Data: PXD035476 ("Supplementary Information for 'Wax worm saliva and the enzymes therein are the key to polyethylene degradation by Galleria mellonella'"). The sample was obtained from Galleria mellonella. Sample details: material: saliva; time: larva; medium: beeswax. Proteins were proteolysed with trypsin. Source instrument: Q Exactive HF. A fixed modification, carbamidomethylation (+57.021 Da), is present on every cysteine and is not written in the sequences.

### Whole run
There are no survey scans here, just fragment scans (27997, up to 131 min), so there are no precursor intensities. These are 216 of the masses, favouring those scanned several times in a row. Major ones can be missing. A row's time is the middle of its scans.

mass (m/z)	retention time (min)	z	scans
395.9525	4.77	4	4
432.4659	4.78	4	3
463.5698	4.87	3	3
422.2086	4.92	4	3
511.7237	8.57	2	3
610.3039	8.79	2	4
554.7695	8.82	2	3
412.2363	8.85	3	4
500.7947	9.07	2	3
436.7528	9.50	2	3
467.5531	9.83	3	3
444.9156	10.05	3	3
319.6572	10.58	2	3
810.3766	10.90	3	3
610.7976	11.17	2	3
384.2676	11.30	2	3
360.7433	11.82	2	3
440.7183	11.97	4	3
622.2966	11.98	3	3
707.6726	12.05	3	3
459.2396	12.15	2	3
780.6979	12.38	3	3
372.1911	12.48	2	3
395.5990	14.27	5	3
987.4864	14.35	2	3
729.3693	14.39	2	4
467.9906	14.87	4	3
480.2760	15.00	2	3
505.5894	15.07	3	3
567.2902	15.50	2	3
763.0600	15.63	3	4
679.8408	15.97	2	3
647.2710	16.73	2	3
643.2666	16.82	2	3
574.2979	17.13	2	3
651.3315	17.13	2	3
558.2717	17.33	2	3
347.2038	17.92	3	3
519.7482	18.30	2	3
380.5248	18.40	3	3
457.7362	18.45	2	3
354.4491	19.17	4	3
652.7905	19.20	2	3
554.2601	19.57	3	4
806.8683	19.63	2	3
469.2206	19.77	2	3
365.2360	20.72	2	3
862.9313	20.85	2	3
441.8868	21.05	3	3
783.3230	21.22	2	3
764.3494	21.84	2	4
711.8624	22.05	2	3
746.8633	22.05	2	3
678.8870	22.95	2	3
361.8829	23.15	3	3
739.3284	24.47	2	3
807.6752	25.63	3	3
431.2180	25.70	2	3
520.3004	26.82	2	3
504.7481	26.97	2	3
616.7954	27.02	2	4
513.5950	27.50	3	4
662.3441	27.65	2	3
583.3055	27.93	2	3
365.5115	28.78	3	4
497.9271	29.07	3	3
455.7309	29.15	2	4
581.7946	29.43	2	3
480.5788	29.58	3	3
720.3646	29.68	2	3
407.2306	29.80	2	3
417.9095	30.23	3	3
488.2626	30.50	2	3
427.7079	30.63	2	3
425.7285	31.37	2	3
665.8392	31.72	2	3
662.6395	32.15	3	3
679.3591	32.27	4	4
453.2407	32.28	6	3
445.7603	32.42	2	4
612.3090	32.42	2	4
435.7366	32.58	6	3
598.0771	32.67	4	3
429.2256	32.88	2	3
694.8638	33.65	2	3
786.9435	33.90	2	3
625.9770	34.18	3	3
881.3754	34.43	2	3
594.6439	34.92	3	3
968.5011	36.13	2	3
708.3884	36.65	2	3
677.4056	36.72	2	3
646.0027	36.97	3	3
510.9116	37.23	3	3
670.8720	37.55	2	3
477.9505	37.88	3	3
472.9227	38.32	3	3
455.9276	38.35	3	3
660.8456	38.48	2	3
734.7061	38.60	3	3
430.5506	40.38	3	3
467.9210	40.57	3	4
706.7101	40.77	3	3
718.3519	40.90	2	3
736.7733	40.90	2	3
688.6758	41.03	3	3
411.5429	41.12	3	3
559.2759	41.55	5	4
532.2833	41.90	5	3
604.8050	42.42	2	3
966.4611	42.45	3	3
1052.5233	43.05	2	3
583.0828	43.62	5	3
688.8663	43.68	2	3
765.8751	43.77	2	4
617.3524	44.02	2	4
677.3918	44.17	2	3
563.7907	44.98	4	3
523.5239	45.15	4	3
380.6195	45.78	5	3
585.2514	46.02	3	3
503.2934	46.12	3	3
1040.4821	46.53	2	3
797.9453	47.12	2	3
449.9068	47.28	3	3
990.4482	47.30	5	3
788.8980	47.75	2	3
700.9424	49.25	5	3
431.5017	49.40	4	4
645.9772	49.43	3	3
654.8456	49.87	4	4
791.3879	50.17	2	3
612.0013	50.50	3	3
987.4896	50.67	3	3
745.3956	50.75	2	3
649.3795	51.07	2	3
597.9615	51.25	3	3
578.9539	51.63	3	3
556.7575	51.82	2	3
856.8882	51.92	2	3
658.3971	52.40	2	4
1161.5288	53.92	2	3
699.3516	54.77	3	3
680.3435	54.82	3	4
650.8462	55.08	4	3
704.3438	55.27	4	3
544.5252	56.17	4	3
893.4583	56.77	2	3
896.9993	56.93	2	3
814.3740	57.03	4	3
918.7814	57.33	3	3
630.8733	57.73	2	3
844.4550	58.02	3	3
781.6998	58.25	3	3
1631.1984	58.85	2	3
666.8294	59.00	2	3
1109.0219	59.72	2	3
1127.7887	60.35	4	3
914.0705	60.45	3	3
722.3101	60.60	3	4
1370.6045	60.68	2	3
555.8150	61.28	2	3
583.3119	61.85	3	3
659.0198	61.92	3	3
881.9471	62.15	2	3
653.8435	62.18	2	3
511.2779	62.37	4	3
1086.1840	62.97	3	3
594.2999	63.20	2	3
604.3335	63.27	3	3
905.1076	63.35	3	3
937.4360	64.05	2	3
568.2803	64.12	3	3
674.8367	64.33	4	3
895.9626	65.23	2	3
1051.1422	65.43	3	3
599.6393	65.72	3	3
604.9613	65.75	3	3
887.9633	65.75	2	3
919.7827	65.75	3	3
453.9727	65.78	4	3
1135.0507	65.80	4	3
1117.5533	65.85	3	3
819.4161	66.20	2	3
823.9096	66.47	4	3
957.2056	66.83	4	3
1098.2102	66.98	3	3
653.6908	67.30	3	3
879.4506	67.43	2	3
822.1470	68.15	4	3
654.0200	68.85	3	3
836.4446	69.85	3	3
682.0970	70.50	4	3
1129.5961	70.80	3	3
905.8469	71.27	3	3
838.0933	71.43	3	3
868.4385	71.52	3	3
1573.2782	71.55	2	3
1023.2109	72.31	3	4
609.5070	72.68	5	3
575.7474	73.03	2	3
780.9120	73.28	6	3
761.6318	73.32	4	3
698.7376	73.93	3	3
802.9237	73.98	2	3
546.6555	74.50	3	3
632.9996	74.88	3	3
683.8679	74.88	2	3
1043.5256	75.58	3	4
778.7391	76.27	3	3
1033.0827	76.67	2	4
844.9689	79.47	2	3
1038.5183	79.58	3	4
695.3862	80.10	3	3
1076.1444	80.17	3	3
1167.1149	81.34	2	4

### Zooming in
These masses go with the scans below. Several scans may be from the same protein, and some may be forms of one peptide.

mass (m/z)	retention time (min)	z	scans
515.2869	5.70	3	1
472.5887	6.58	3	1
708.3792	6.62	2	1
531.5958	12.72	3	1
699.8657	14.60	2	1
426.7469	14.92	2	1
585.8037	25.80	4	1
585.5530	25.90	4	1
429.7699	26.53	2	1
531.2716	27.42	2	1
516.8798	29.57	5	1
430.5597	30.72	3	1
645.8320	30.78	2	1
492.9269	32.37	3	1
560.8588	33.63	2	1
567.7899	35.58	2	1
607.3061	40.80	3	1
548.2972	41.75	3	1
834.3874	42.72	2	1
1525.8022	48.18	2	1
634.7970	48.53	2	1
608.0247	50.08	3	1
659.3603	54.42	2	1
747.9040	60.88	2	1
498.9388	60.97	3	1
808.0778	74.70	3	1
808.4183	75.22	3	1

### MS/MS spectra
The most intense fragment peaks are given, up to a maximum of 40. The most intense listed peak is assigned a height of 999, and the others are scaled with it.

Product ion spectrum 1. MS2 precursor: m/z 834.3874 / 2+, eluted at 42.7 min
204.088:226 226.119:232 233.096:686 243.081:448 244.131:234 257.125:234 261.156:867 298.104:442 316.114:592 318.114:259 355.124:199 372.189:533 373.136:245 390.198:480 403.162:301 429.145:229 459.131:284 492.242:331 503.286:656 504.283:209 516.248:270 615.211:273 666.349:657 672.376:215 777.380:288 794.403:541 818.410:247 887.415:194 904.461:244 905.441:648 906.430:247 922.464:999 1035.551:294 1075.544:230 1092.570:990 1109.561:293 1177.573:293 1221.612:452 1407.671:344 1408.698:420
Peptide call: EMGEEGIQQYLENK
Assignment confidence: 99%
Protein: Aldehyde dehydrogenase 1A1-like (LOC113512475, A0A6J1WEK4)
Annotated peaks:
  922.464 y7
  1092.570 y9
  261.156 y2
  233.096 a2
  666.349 y5
  503.286 y4
  905.441 y7-NH3
  316.114 int(GEE)
  794.403 y6
  372.189 y3-H2O
  390.198 y3
  1221.612 y10
  243.081 b2-H2O
  298.104 int(GEE-H2O)
  1407.671 y12
  1035.551 y8
  777.380 y6-NH3
  615.211 b6-H2O
  318.114 b3
  373.136 int(GEEG)
  904.461 y7-H2O
  244.131 y2-NH3
  257.125 int(QQ)
  1075.544 y9-NH3
  429.145 b4-H2O

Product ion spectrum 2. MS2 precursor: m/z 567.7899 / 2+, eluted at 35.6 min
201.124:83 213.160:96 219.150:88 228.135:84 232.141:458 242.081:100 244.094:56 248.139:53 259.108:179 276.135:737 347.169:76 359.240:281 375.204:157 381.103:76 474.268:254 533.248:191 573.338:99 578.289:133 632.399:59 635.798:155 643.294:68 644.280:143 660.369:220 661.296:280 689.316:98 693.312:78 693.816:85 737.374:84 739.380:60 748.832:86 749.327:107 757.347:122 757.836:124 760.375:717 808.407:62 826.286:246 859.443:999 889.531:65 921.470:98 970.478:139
Peptide call: FQVVQWDGR
Assignment confidence: 99%
Protein: Regucalcin (LOC128201539, A0ABM3MTW5)
Annotated peaks:
  859.443 y7
  276.135 b2
  760.375 y6
  232.141 y2
  474.268 b4
  533.248 y4
  259.108 b2-NH3
  375.204 b3
  644.280 y5-NH3
  970.478 y8-NH3
  228.135 int(QV)
  347.169 y3
  643.294 y5-H2O
  248.139 a2

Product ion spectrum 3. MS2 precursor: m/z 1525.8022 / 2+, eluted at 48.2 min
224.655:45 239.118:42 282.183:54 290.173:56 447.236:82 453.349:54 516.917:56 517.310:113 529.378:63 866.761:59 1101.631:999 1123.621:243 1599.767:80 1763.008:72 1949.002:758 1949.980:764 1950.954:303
Peptide call: none found

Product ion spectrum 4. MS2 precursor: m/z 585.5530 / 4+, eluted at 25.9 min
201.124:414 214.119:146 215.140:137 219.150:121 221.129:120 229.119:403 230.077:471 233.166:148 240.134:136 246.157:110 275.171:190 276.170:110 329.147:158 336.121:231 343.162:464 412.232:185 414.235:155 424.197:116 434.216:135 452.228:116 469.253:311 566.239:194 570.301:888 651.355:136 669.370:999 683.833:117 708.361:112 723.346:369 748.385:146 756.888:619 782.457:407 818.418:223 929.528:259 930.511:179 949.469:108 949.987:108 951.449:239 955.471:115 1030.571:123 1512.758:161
Peptide call: IDNVEQKPPCGATFIVTGHGAK
Assignment confidence: 99%
Protein: Regucalcin (LOC128201539, A0ABM3MTW5)
Annotated peaks:
  669.370 y7
  570.301 y6
  756.888 y15++
  230.077 int(DN)
  343.162 b3
  201.124 a2
  782.457 y8
  229.119 b2
  469.253 y5
  929.528 y9
  275.171 y3
  412.232 y4
  1512.758 y15
  329.147 int(DNV)
  214.119 int(NV)
  651.355 y7-H2O
  1030.571 y10
  452.228 y5-NH3
  955.471 b18-H2O++
  708.361 y14++

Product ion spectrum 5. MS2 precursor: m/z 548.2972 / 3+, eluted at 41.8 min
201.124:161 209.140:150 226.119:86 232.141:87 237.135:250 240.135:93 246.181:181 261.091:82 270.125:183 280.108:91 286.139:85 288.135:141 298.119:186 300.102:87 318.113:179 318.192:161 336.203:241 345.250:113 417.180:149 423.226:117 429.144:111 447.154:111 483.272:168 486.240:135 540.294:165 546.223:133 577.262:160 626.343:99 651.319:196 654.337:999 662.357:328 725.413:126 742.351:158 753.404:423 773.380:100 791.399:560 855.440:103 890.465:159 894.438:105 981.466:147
Peptide call: HVVFGNVVEGMEVVK
Assignment confidence: 90%
Protein: Peptidyl-prolyl cis-trans isomerase (Ppil, A0A3G1T1D0)
Annotated peaks:
  654.337 b6
  791.399 y7
  753.404 b7
  662.357 y6
  237.135 b2
  336.203 b3
  246.181 y2
  318.113 int(EGM)
  483.272 b4
  540.294 b5
  318.192 b3-H2O
  890.465 y8
  209.140 a2
  417.180 int(VEGM)
  725.413 a7
  345.250 y3
  447.154 int(EGME)
  773.380 y7-H2O
  626.343 a6
  300.102 int(EGM-H2O)
  286.139 int(VEG)
  261.091 int(ME)

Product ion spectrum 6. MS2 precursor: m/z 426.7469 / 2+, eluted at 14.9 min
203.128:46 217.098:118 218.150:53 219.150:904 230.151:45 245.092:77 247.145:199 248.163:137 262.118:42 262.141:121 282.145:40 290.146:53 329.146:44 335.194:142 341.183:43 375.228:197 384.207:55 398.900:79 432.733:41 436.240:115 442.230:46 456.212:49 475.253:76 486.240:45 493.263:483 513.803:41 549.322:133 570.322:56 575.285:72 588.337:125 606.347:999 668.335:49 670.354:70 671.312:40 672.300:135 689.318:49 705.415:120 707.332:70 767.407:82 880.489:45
Peptide call: FVIGTSTK
Assignment confidence: 99%
Protein: Large ribosomal subunit protein eL6 (Rpl6, A0A3G1T1C8)
Annotated peaks:
  606.347 y6
  219.150 a2
  493.263 y5
  247.145 b2
  335.194 y3
  248.163 y2
  588.337 y6-H2O
  705.415 y7
  436.240 y4
  475.253 y5-H2O
  230.151 y2-H2O

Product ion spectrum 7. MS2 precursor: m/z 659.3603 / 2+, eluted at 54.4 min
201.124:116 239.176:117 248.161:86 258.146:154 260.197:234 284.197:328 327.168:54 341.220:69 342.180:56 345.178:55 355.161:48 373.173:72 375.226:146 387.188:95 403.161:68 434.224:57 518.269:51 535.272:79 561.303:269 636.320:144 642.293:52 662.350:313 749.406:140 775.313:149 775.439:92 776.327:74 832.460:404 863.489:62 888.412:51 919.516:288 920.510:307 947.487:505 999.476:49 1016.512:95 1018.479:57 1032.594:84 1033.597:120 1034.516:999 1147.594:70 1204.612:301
Peptide call: IGISN[Deamidated]GLTWDLK
Assignment confidence: 99%
Protein: Regucalcin (LOC128201539, A0ABM3MTW5)
Annotated peaks:
  1034.516 y9
  947.487 y8
  832.460 y7
  284.197 b3
  662.350 y5
  1204.612 y11
  561.303 y4
  260.197 y2
  258.146 int(GIS)
  375.226 y3
  201.124 int(IS)
  387.188 int(N[Deamidated]GLT)
  1016.512 y9-H2O
  775.439 y6
  373.173 int(GISN[Deamidated])
  1147.594 y10
  403.161 int(TWD)

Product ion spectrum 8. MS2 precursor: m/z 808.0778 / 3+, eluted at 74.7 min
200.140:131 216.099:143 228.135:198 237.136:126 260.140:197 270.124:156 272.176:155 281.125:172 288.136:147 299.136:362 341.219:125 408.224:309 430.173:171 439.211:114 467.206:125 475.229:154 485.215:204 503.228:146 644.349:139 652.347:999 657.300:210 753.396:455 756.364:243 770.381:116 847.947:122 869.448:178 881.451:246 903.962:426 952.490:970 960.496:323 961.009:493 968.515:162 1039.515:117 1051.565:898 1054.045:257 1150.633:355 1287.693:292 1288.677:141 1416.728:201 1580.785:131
Peptide call: AGSTWINLYEHVVAQTPFGGFK
Assignment confidence: 99%
Protein: Aldehyde dehydrogenase 1A1-like (LOC113512475, A0A6J1WEK4)
Annotated peaks:
  652.347 y6
  952.490 y9
  1051.565 y10
  753.396 y7
  903.962 y16++
  299.136 b4-H2O
  1150.633 y11
  960.496 y17++
  408.224 y4
  1287.693 y12
  881.451 y8
  485.215 b5-H2O
  1416.728 y13
  228.135 int(IN)
  260.140 int(TW-CO)
  430.173 int(YEH)
  270.124 int(TW-H2O)
  475.229 a5
  288.136 int(TW)
  503.228 b5
  216.099 b3
  644.349 y12++
  200.140 int(IN-CO)
  237.136 int(HV)
  341.219 int(INL)

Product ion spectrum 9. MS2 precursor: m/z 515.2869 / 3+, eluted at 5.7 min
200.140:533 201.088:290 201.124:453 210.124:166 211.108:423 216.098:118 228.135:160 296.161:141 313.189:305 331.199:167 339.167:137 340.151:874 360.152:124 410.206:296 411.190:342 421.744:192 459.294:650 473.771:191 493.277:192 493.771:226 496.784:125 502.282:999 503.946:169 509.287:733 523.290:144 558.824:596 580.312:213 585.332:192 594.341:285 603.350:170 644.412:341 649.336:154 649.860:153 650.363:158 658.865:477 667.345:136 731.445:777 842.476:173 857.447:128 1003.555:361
Peptide call: QVEALGSQSGKPSKK
Assignment confidence: 99%
Protein: Peptidyl-prolyl cis-trans isomerase (Ppil, A0A3G1T1D0)
Annotated peaks:
  502.282 y10++
  340.151 b3-NH3
  731.445 y7
  509.287 p-H2O+++
  459.294 y4
  558.824 y11++
  200.140 a2
  658.865 y13++
  211.108 b2-NH3
  1003.555 y10
  411.190 b4-NH3
  644.412 y6
  313.189 int(KPS)
  410.206 b4-H2O
  201.088 int(EA)
  594.341 y12++
  493.771 y10-NH3++
  580.312 b6-H2O
  421.744 y8-NH3++
  585.332 y12-H2O++
  493.277 y10-H2O++
  473.771 y9++
  842.476 y8-NH3
  210.124 b2-H2O
  228.135 b2
  650.363 y13-H2O++ M+1
  649.860 y13-H2O++
  523.290 b5-H2O
  339.167 b3-H2O
  667.345 b7-H2O
  360.152 int(GSQS)
  216.098 int(SQ)

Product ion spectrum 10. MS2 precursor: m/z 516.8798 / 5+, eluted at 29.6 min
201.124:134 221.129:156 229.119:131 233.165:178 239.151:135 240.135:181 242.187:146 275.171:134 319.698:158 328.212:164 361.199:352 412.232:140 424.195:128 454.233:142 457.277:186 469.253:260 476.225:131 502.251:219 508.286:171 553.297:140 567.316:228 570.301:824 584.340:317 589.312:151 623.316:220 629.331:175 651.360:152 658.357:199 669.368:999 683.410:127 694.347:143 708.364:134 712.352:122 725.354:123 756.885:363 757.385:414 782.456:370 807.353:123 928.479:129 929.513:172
Compared with scan 4, this peptide measures about 241.18 Da heavier. The peaks in common include that scan's y4, y5, y6, y7, y8, y9, y14++ and y15++. Shifted by that mass: scan 4's b3 to 584.340 (b5 here).
Peptide call: LKIDNVEQKPPCGATFIVTGHGAK
Assignment confidence: 99%
Protein: Regucalcin (LOC128201539, A0ABM3MTW5)
Annotated peaks:
  669.368 y7
  570.301 y6
  757.385 y15++ M+1
  782.456 y8
  756.885 y15++
  584.340 b5
  469.253 y5
  567.316 b5-NH3
  929.513 y9
  651.360 y7-H2O
  242.187 b2
  412.232 y4
  275.171 y3
  201.124 y2-NH3
  708.364 y14++
  229.119 int(ID)
  683.410 b6

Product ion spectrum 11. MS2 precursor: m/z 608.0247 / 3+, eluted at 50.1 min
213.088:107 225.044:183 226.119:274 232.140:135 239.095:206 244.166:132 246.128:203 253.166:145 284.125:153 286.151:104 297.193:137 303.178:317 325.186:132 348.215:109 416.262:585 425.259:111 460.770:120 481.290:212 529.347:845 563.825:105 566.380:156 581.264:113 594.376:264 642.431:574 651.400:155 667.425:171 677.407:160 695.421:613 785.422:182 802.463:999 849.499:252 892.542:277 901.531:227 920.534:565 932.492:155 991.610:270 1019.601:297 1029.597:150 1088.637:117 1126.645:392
Peptide call: IRPNLTPGAVCILLAGR selected as M+1
Assignment confidence: 99%
Protein: Large ribosomal subunit protein eL6 (Rpl6, A0A3G1T1C8)
Annotated peaks:
  802.463 y7
  529.347 y5
  695.421 b6
  416.262 y4
  642.431 y6
  920.534 b9
  1126.645 y11
  303.178 y3
  1019.601 b10
  892.542 a9
  226.119 int(PGA)
  991.610 a10
  594.376 b5
  849.499 b8
  901.531 y8
  481.290 b4
  667.425 a6
  677.407 b6-H2O
  566.380 a5
  1029.597 y10
  253.166 b2-NH3
  232.140 y2
  325.186 int(PNL)
  460.770 b9++
  348.215 b6++
  563.825 y11++
  286.151 y3-NH3

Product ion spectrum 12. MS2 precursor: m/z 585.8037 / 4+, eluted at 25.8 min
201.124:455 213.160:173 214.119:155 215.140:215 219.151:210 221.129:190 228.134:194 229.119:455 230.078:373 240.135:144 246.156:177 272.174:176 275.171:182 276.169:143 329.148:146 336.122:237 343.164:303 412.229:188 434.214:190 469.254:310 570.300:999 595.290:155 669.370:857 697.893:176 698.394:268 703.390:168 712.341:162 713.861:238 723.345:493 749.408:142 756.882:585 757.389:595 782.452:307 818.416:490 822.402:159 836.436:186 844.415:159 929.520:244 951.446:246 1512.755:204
Peptide call: IDNVEQKPPCGATFIVTGHGAK selected as M+1
Assignment confidence: 90%
Protein: Regucalcin (LOC128201539, A0ABM3MTW5)
Annotated peaks:
  570.300 y6
  669.370 y7
  757.389 y15++ M+1
  756.882 y15++
  201.124 a2
  229.119 b2
  230.078 int(DN)
  469.254 y5
  782.452 y8
  343.164 b3
  929.520 y9
  1512.755 y15
  412.229 y4
  275.171 y3
  213.160 int(IV)
  214.119 int(NV)
  329.148 int(DNV)

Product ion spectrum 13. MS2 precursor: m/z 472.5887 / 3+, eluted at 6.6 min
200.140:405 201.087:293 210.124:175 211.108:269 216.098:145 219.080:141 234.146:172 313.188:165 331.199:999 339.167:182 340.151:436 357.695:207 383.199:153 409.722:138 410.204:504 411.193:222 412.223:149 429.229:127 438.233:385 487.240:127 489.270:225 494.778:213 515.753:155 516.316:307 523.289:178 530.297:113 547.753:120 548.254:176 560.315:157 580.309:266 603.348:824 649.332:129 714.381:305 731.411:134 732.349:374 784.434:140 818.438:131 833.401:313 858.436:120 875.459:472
Compared with scan 9, this peptide measures about 128.09 Da lighter. Moved by the same mass, divided by the ion's charge: that scan's y4 to 331.199 (y3 here), y6 to 516.316 (y5 here), y7 to 603.348 (y6 here), y9++ to 409.722 (y8++ here), y10 to 875.459 (y9 here).
Peptide call: QVEALGSQSGKPSK
Assignment confidence: 99%
Protein: Peptidyl-prolyl cis-trans isomerase (Ppil, A0A3G1T1D0)
Annotated peaks:
  331.199 y3
  603.348 y6
  410.204 b4-H2O
  875.459 y9
  340.151 b3-NH3
  200.140 a2
  438.233 y9++
  516.316 y5
  714.381 y7-NH3
  201.087 int(EA)
  211.108 b2-NH3
  580.309 b6-H2O
  411.193 b4-NH3
  494.778 y10++
  357.695 y7-NH3++
  339.167 b3-H2O
  523.289 b5-H2O
  210.124 b2-H2O
  234.146 y2
  313.188 y3-H2O
  216.098 int(SQ)
  409.722 y8++
  731.411 y7
  818.438 y8
  429.229 y9-H2O++
  858.436 y9-NH3
  530.297 y11++

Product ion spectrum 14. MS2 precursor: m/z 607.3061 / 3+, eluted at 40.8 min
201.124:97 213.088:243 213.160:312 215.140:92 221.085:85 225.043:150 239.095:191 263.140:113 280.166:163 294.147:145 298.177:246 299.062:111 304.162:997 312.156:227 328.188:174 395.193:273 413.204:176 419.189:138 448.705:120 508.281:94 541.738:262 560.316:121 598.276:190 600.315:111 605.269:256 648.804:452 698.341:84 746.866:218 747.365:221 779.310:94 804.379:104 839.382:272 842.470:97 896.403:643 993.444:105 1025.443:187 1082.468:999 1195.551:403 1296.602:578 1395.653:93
Peptide call: IVDPVTLGEGPHWDER
Assignment confidence: 99%
Protein: Regucalcin (LOC128201539, A0ABM3MTW5)
Annotated peaks:
  1082.468 y9
  304.162 y2
  896.403 y7
  1296.602 y11
  648.804 y11++
  1195.551 y10
  213.160 b2
  839.382 y6
  541.738 y9++
  605.269 y4
  298.177 int(PVT)
  213.088 int(DP)
  312.156 int(VDP)
  747.365 y13++ M+1
  746.866 y13++
  598.276 y10++
  1025.443 y8
  413.204 int(DPVT)
  328.188 b3
  280.166 int(PVT-H2O)
  419.189 y3
  448.705 y7++
  804.379 y14++
  201.124 int(VT)
  215.140 int(TL)
  698.341 y12++

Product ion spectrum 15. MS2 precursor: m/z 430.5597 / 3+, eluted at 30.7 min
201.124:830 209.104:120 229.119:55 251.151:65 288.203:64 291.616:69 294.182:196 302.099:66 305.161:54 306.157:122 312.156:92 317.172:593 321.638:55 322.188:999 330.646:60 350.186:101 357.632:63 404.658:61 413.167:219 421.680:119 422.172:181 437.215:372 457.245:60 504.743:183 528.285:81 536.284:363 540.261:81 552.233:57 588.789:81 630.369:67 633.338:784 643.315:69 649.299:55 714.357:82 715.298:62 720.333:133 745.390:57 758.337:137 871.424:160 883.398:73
Peptide call: LPAHLDDAYFK
Assignment confidence: 90%
Protein: Large ribosomal subunit protein eL6 (Rpl6, A0A3G1T1C8)
Annotated peaks:
  294.182 y2
  504.743 y8++
  871.424 y7
  758.337 y6
  540.261 y9++
  528.285 y4
  588.789 y10++
  643.315 y5
  457.245 y3

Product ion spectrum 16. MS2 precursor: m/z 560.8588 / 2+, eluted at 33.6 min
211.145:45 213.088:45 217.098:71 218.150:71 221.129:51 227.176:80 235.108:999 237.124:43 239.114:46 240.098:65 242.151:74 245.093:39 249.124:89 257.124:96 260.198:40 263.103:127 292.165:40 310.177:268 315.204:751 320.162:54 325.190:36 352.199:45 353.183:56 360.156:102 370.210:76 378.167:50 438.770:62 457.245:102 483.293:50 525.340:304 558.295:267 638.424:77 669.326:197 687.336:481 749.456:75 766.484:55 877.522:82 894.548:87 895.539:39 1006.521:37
Peptide call: LLQQIPIPAK
Assignment confidence: 99%
Protein: Regucalcin (LOC128201539, A0ABM3MTW5)
Annotated peaks:
  315.204 y3
  525.340 y5
  894.548 y8
  877.522 y8-NH3
  227.176 b2
  638.424 y6
  370.210 int(LQQ)
  749.456 y7-NH3
  218.150 y2
  766.484 y7
  483.293 b4

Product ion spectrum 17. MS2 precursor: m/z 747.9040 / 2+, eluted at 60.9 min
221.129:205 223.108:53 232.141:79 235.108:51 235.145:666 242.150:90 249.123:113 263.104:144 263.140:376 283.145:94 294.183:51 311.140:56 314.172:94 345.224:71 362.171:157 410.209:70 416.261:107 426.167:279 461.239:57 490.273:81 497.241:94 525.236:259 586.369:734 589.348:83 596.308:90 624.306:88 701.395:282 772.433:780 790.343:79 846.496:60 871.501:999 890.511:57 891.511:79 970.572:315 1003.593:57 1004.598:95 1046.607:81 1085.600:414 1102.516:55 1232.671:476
Peptide call: VYFDVVADGLALGR
Assignment confidence: 99%
Protein: Peptidyl-prolyl cis-trans isomerase (Ppil, A0A3G1T1D0)
Annotated peaks:
  871.501 y9
  772.433 y8
  586.369 y6
  235.145 a2
  1232.671 y12
  1085.600 y11
  263.140 b2
  970.572 y10
  701.395 y7
  426.167 int(YFD)
  525.236 b4
  362.171 int(FDV)
  263.104 int(FD)
  416.261 y4
  283.145 int(YF-CO)
  497.241 a4
  314.172 int(DVV)
  242.150 int(GLA)
  596.308 a5
  624.306 b5
  232.141 y2
  345.224 y3
  410.209 b3
  461.239 int(FDVV)
  311.140 int(YF)
  235.108 int(FD-CO)

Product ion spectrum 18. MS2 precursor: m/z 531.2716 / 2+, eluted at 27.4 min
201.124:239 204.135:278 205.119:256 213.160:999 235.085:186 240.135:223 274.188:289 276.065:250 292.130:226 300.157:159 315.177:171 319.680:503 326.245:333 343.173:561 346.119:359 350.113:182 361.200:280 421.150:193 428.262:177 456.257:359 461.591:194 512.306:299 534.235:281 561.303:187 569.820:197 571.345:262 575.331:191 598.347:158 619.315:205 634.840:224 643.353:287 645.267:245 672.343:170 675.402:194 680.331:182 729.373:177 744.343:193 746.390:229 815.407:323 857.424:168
Peptide call: IVIADCGQVS
Assignment confidence: 99%
Protein: Peptidyl-prolyl cis-trans isomerase (Ppil, A0A3G1T1D0)
Annotated peaks:
  213.160 b2
  346.119 int(CGQ)
  326.245 b3
  512.306 b5
  205.119 y2
  729.373 b7
  672.343 b6
  857.424 b8
  300.157 int(IAD)

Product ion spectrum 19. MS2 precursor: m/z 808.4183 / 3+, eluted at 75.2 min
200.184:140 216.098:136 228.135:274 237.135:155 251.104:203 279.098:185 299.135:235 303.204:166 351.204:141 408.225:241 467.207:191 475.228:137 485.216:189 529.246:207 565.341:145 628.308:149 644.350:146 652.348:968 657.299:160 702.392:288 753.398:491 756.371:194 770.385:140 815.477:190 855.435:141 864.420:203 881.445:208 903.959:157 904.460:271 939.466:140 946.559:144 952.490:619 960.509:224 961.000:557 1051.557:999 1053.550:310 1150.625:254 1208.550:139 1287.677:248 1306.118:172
Peptide call: AGSTWINLYEHVVAQTPFGGFK selected as M+1
Assignment confidence: 99%
Protein: Aldehyde dehydrogenase 1A1-like (LOC113512475, A0A6J1WEK4)
Annotated peaks:
  1051.557 y10
  652.348 y6
  952.490 y9
  753.398 y7
  1053.550 y18++
  228.135 int(IN)
  904.460 y16++ M+1
  1150.625 y11
  1287.677 y12
  408.225 y4
  299.135 b4-H2O
  960.509 y17++
  881.445 y8
  864.420 y8-NH3
  485.216 b5-H2O
  903.959 y16++
  237.135 int(HV)
  644.350 y12++
  351.204 y3
  216.098 b3

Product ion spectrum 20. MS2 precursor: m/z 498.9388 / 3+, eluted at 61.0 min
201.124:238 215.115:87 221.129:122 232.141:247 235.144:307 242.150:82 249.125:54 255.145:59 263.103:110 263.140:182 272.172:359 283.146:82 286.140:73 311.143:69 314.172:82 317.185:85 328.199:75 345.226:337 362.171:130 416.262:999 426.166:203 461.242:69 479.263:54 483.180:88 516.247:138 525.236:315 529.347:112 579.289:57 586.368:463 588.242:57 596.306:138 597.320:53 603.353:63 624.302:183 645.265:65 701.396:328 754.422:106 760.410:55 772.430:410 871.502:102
Same neutral mass as scan 17, at another charge and at about the same time. The peaks in common include scan 17's b5, y2, y3, y4, y6, y7, y8 and y9.
Peptide call: VYFDVVADGLALGR
Assignment confidence: 99%
Protein: Peptidyl-prolyl cis-trans isomerase (Ppil, A0A3G1T1D0)
Annotated peaks:
  416.262 y4
  586.368 y6
  772.430 y8
  345.226 y3
  701.396 y7
  525.236 b4
  235.144 a2
  232.141 y2
  426.166 int(YFD)
  624.302 b5
  263.140 b2
  596.306 a5
  362.171 int(FDV)
  529.347 y5
  263.103 int(FD)
  754.422 y8-H2O
  871.502 y9
  215.115 y2-NH3
  314.172 int(DVV)
  242.150 int(GLA)
  328.199 y3-NH3
  286.140 int(VAD)
  461.242 int(FDVV)

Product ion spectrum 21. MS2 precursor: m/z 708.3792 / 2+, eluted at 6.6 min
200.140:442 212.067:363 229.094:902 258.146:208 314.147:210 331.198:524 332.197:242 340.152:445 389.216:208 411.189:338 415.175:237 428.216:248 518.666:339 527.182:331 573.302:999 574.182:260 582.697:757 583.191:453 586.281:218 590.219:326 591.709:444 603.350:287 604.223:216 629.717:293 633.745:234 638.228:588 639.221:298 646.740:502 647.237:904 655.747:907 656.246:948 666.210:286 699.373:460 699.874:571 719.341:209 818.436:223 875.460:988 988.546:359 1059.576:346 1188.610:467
The same neutral mass as scan 13, at another charge and at about the same time. Shared peaks include that scan's y3, y6, y8 and y9.
Peptide call: QVEALGSQSGKPSK
Assignment confidence: 99%
Protein: Peptidyl-prolyl cis-trans isomerase (Ppil, A0A3G1T1D0)
Annotated peaks:
  875.460 y9
  699.874 p-NH3++
  331.198 y3
  1188.610 y12
  699.373 p-H2O++
  340.152 b3-NH3
  200.140 a2
  988.546 y10
  1059.576 y11
  411.189 b4-NH3
  603.350 y6
  428.216 b4
  818.436 y8
  258.146 int(LGS)

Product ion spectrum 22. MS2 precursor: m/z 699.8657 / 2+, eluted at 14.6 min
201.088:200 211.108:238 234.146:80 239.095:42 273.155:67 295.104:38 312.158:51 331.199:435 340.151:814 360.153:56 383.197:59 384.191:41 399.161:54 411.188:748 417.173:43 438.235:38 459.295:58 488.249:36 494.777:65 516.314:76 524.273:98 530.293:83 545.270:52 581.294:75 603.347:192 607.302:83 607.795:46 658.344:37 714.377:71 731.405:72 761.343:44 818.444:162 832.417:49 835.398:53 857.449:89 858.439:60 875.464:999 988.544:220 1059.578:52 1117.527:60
Compared with scan 21, this peptide measures about 17.03 Da lighter. The peaks in common include that scan's y3, y6, y8, y9, y10 and y11. Moved by the same mass: that scan's b4 to 411.188.
Peptide call: [Gln->pyro-Glu]-QVEALGSQSGKPSK
Assignment confidence: 99%
Protein: Peptidyl-prolyl cis-trans isomerase (Ppil, A0A3G1T1D0)
Annotated peaks:
  875.464 y9
  340.151 b3
  411.188 b4
  331.199 y3
  211.108 b2
  988.544 y10
  201.088 int(EA)
  603.347 y6
  818.444 y8
  524.273 b5
  857.449 y9-H2O
  530.293 y11++
  234.146 y2
  516.314 y5
  581.294 b6
  731.405 y7
  714.377 y7-NH3
  273.155 int(SGK)
  494.777 y10++
  858.439 y9-NH3
  383.197 a4
  459.295 y4
  360.153 int(GSQS)
  1059.578 y11
  312.158 a3
  438.235 y9++

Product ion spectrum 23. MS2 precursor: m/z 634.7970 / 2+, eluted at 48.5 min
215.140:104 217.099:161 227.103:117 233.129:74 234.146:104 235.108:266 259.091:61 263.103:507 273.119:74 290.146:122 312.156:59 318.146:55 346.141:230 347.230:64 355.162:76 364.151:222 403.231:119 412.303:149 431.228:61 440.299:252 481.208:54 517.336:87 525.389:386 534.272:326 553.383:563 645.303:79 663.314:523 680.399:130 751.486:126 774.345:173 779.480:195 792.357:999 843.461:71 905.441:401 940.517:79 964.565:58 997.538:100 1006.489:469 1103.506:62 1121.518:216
Peptide call: FDTLEEMIDR
Assignment confidence: 99%
Protein: Aldehyde dehydrogenase 1A1-like (LOC113512475, A0A6J1WEK4)
Annotated peaks:
  792.357 y6
  663.314 y5
  263.103 b2
  1006.489 y8
  905.441 y7
  534.272 y4
  235.108 a2
  346.141 b3-H2O
  364.151 b3
  1121.518 y9
  774.345 y6-H2O
  290.146 y2
  403.231 y3
  215.140 int(TL)
  645.303 y5-H2O
  273.119 y2-NH3
  1103.506 y9-H2O
  259.091 int(EE)

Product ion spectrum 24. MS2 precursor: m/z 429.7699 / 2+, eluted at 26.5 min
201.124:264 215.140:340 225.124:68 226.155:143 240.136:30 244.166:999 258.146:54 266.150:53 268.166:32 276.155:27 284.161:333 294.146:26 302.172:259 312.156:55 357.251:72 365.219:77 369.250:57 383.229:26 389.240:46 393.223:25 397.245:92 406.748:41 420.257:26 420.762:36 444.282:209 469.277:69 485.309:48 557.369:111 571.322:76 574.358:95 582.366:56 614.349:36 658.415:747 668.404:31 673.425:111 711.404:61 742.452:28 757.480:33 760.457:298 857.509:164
Peptide call: TVTISLPK
Assignment confidence: 99%
Protein: Aldehyde dehydrogenase 1A1-like (LOC113512475, A0A6J1WEK4)
Annotated peaks:
  244.166 y2
  658.415 y6
  215.140 int(TI)
  284.161 b3-H2O
  201.124 b2
  302.172 b3
  444.282 y4
  226.155 y2-H2O
  557.369 y5
  397.245 b4-H2O
  357.251 y3
  420.762 p-H2O++
  757.480 y7

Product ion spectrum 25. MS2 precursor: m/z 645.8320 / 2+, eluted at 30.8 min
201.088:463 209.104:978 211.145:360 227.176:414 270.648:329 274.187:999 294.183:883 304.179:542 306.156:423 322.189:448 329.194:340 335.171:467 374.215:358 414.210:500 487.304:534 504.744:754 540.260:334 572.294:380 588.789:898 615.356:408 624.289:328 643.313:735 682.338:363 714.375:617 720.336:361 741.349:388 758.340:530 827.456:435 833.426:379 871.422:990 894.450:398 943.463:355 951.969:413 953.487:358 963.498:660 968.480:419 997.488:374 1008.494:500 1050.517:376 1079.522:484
Peptide call: LPAHLDDAYFK selected as M+1
Assignment confidence: 99%
Protein: Large ribosomal subunit protein eL6 (Rpl6, A0A3G1T1C8)
Annotated peaks:
  871.422 y7
  588.789 y10++
  294.183 y2
  504.744 y8++
  643.313 y5
  758.340 y6
  1008.494 y8
  1079.522 y9
  322.189 int(AHL)
  306.156 int(PAH)
  833.426 b8
  211.145 b2
  540.260 y9++

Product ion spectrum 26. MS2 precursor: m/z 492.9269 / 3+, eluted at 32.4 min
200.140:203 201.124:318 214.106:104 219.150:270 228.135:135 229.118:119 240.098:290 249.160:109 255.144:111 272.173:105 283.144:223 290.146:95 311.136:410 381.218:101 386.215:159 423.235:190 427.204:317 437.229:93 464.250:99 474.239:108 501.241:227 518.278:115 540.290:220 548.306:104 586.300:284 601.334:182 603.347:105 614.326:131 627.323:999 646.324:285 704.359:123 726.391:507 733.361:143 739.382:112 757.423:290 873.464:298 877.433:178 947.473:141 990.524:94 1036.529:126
Peptide call: QQALYFVSIHDR
Assignment confidence: 99%
Protein: Regucalcin (LOC128201539, A0ABM3MTW5)
Annotated peaks:
  627.323 y5
  726.391 y6
  311.136 b3-NH3
  201.124 int(SI)
  427.204 y3
  873.464 y7
  240.098 b2-NH3
  586.300 b5-H2O
  540.290 y4
  423.235 b4-H2O
  733.361 b6-H2O
  1036.529 y8
  214.106 y3++
  290.146 y2
  437.229 y7++

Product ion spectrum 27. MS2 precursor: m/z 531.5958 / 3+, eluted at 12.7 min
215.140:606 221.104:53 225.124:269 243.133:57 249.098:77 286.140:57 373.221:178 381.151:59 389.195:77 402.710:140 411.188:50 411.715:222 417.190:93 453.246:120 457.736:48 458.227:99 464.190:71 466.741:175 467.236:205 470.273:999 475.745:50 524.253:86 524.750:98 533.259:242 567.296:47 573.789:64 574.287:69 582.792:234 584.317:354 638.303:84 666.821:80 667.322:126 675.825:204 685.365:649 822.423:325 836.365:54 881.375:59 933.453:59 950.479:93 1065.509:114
Peptide call: ELGEVDQHTNPPTR
Assignment confidence: 99%
Protein: Regucalcin (LOC128201539, A0ABM3MTW5)
Annotated peaks:
  470.273 y4
  685.365 y6
  215.140 a2
  584.317 y5
  822.423 y7
  225.124 b2-H2O
  533.259 y9++
  582.792 y10++
  411.715 y7++
  467.236 y8-NH3++
  675.825 y12++
  373.221 y3
  466.741 y8-H2O++
  402.710 y7-H2O++
  667.322 y12-H2O++ M+1
  453.246 y4-NH3
  1065.509 y9
  524.750 y9-NH3++
  950.479 y8
  524.253 y9-H2O++
  638.303 y11-H2O++
  666.821 y12-H2O++
  574.287 y10-H2O++ M+1
  573.789 y10-H2O++
  933.453 y8-NH3
  381.151 int(DQH)
  243.133 b2
  286.140 int(GEV)
  411.188 b4-H2O
  475.745 y8++

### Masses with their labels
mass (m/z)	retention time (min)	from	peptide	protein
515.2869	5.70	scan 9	QVEALGSQSGKPSKK	Ppil
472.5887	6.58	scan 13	QVEALGSQSGKPSK	Ppil
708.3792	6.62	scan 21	QVEALGSQSGKPSK	Ppil
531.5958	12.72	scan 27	ELGEVDQHTNPPTR	Regucalcin (A0ABM3MTW5)
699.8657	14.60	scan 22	[Gln->pyro-Glu]-QVEALGSQSGKPSK	Ppil
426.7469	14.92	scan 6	FVIGTSTK	Rpl6
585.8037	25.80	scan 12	IDNVEQKPPCGATFIVTGHGAK selected as M+1	Regucalcin (A0ABM3MTW5)
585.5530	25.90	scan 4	IDNVEQKPPCGATFIVTGHGAK	Regucalcin (A0ABM3MTW5)
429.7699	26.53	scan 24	TVTISLPK	Aldehyde dehydrogenase 1A1-like (A0A6J1WEK4)
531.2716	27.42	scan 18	IVIADCGQVS	Ppil
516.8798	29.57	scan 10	LKIDNVEQKPPCGATFIVTGHGAK	Regucalcin (A0ABM3MTW5)
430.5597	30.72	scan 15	LPAHLDDAYFK	Rpl6
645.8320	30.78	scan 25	LPAHLDDAYFK selected as M+1	Rpl6
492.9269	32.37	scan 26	QQALYFVSIHDR	Regucalcin (A0ABM3MTW5)
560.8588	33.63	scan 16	LLQQIPIPAK	Regucalcin (A0ABM3MTW5)
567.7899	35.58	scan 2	FQVVQWDGR	Regucalcin (A0ABM3MTW5)
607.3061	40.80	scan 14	IVDPVTLGEGPHWDER	Regucalcin (A0ABM3MTW5)
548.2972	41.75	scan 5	HVVFGNVVEGMEVVK	Ppil
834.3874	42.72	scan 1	EMGEEGIQQYLENK	Aldehyde dehydrogenase 1A1-like (A0A6J1WEK4)
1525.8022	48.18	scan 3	unknown	-
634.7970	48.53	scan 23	FDTLEEMIDR	Aldehyde dehydrogenase 1A1-like (A0A6J1WEK4)
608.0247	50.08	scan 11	IRPNLTPGAVCILLAGR selected as M+1	Rpl6
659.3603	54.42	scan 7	IGISN[Deamidated]GLTWDLK	Regucalcin (A0ABM3MTW5)
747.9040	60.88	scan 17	VYFDVVADGLALGR	Ppil
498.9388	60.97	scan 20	VYFDVVADGLALGR	Ppil
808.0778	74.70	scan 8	AGSTWINLYEHVVAQTPFGGFK	Aldehyde dehydrogenase 1A1-like (A0A6J1WEK4)
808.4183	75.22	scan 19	AGSTWINLYEHVVAQTPFGGFK selected as M+1	Aldehyde dehydrogenase 1A1-like (A0A6J1WEK4)

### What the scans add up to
- Scans 1, 8, 19, 23 and 24: 4 peptides of Aldehyde dehydrogenase 1A1-like (LOC113512475, A0A6J1WEK4). These scans cover residues 397-406, 435-456 and 463-484 of its 489 residues.
- Scans 2, 4, 7, 10, 12, 14, 16, 26 and 27: 8 peptides of Regucalcin (LOC128201539, A0ABM3MTW5). These scans cover residues 8-35, 77-85, 95-108, 156-167, 242-251 and 273-296 of its 305 residues.
- Scans 5, 9, 13, 17, 18, 20, 21 and 22: 5 peptides of Peptidyl-prolyl cis-trans isomerase (Ppil, A0A3G1T1D0). These scans cover residues 6-19 and 126-165 of its 165 residues.
- Scans 6, 11, 15 and 25: 3 peptides of Large ribosomal subunit protein eL6 (Rpl6, A0A3G1T1C8). These scans cover residues 117-133, 170-177 and 185-195 of its 272 residues.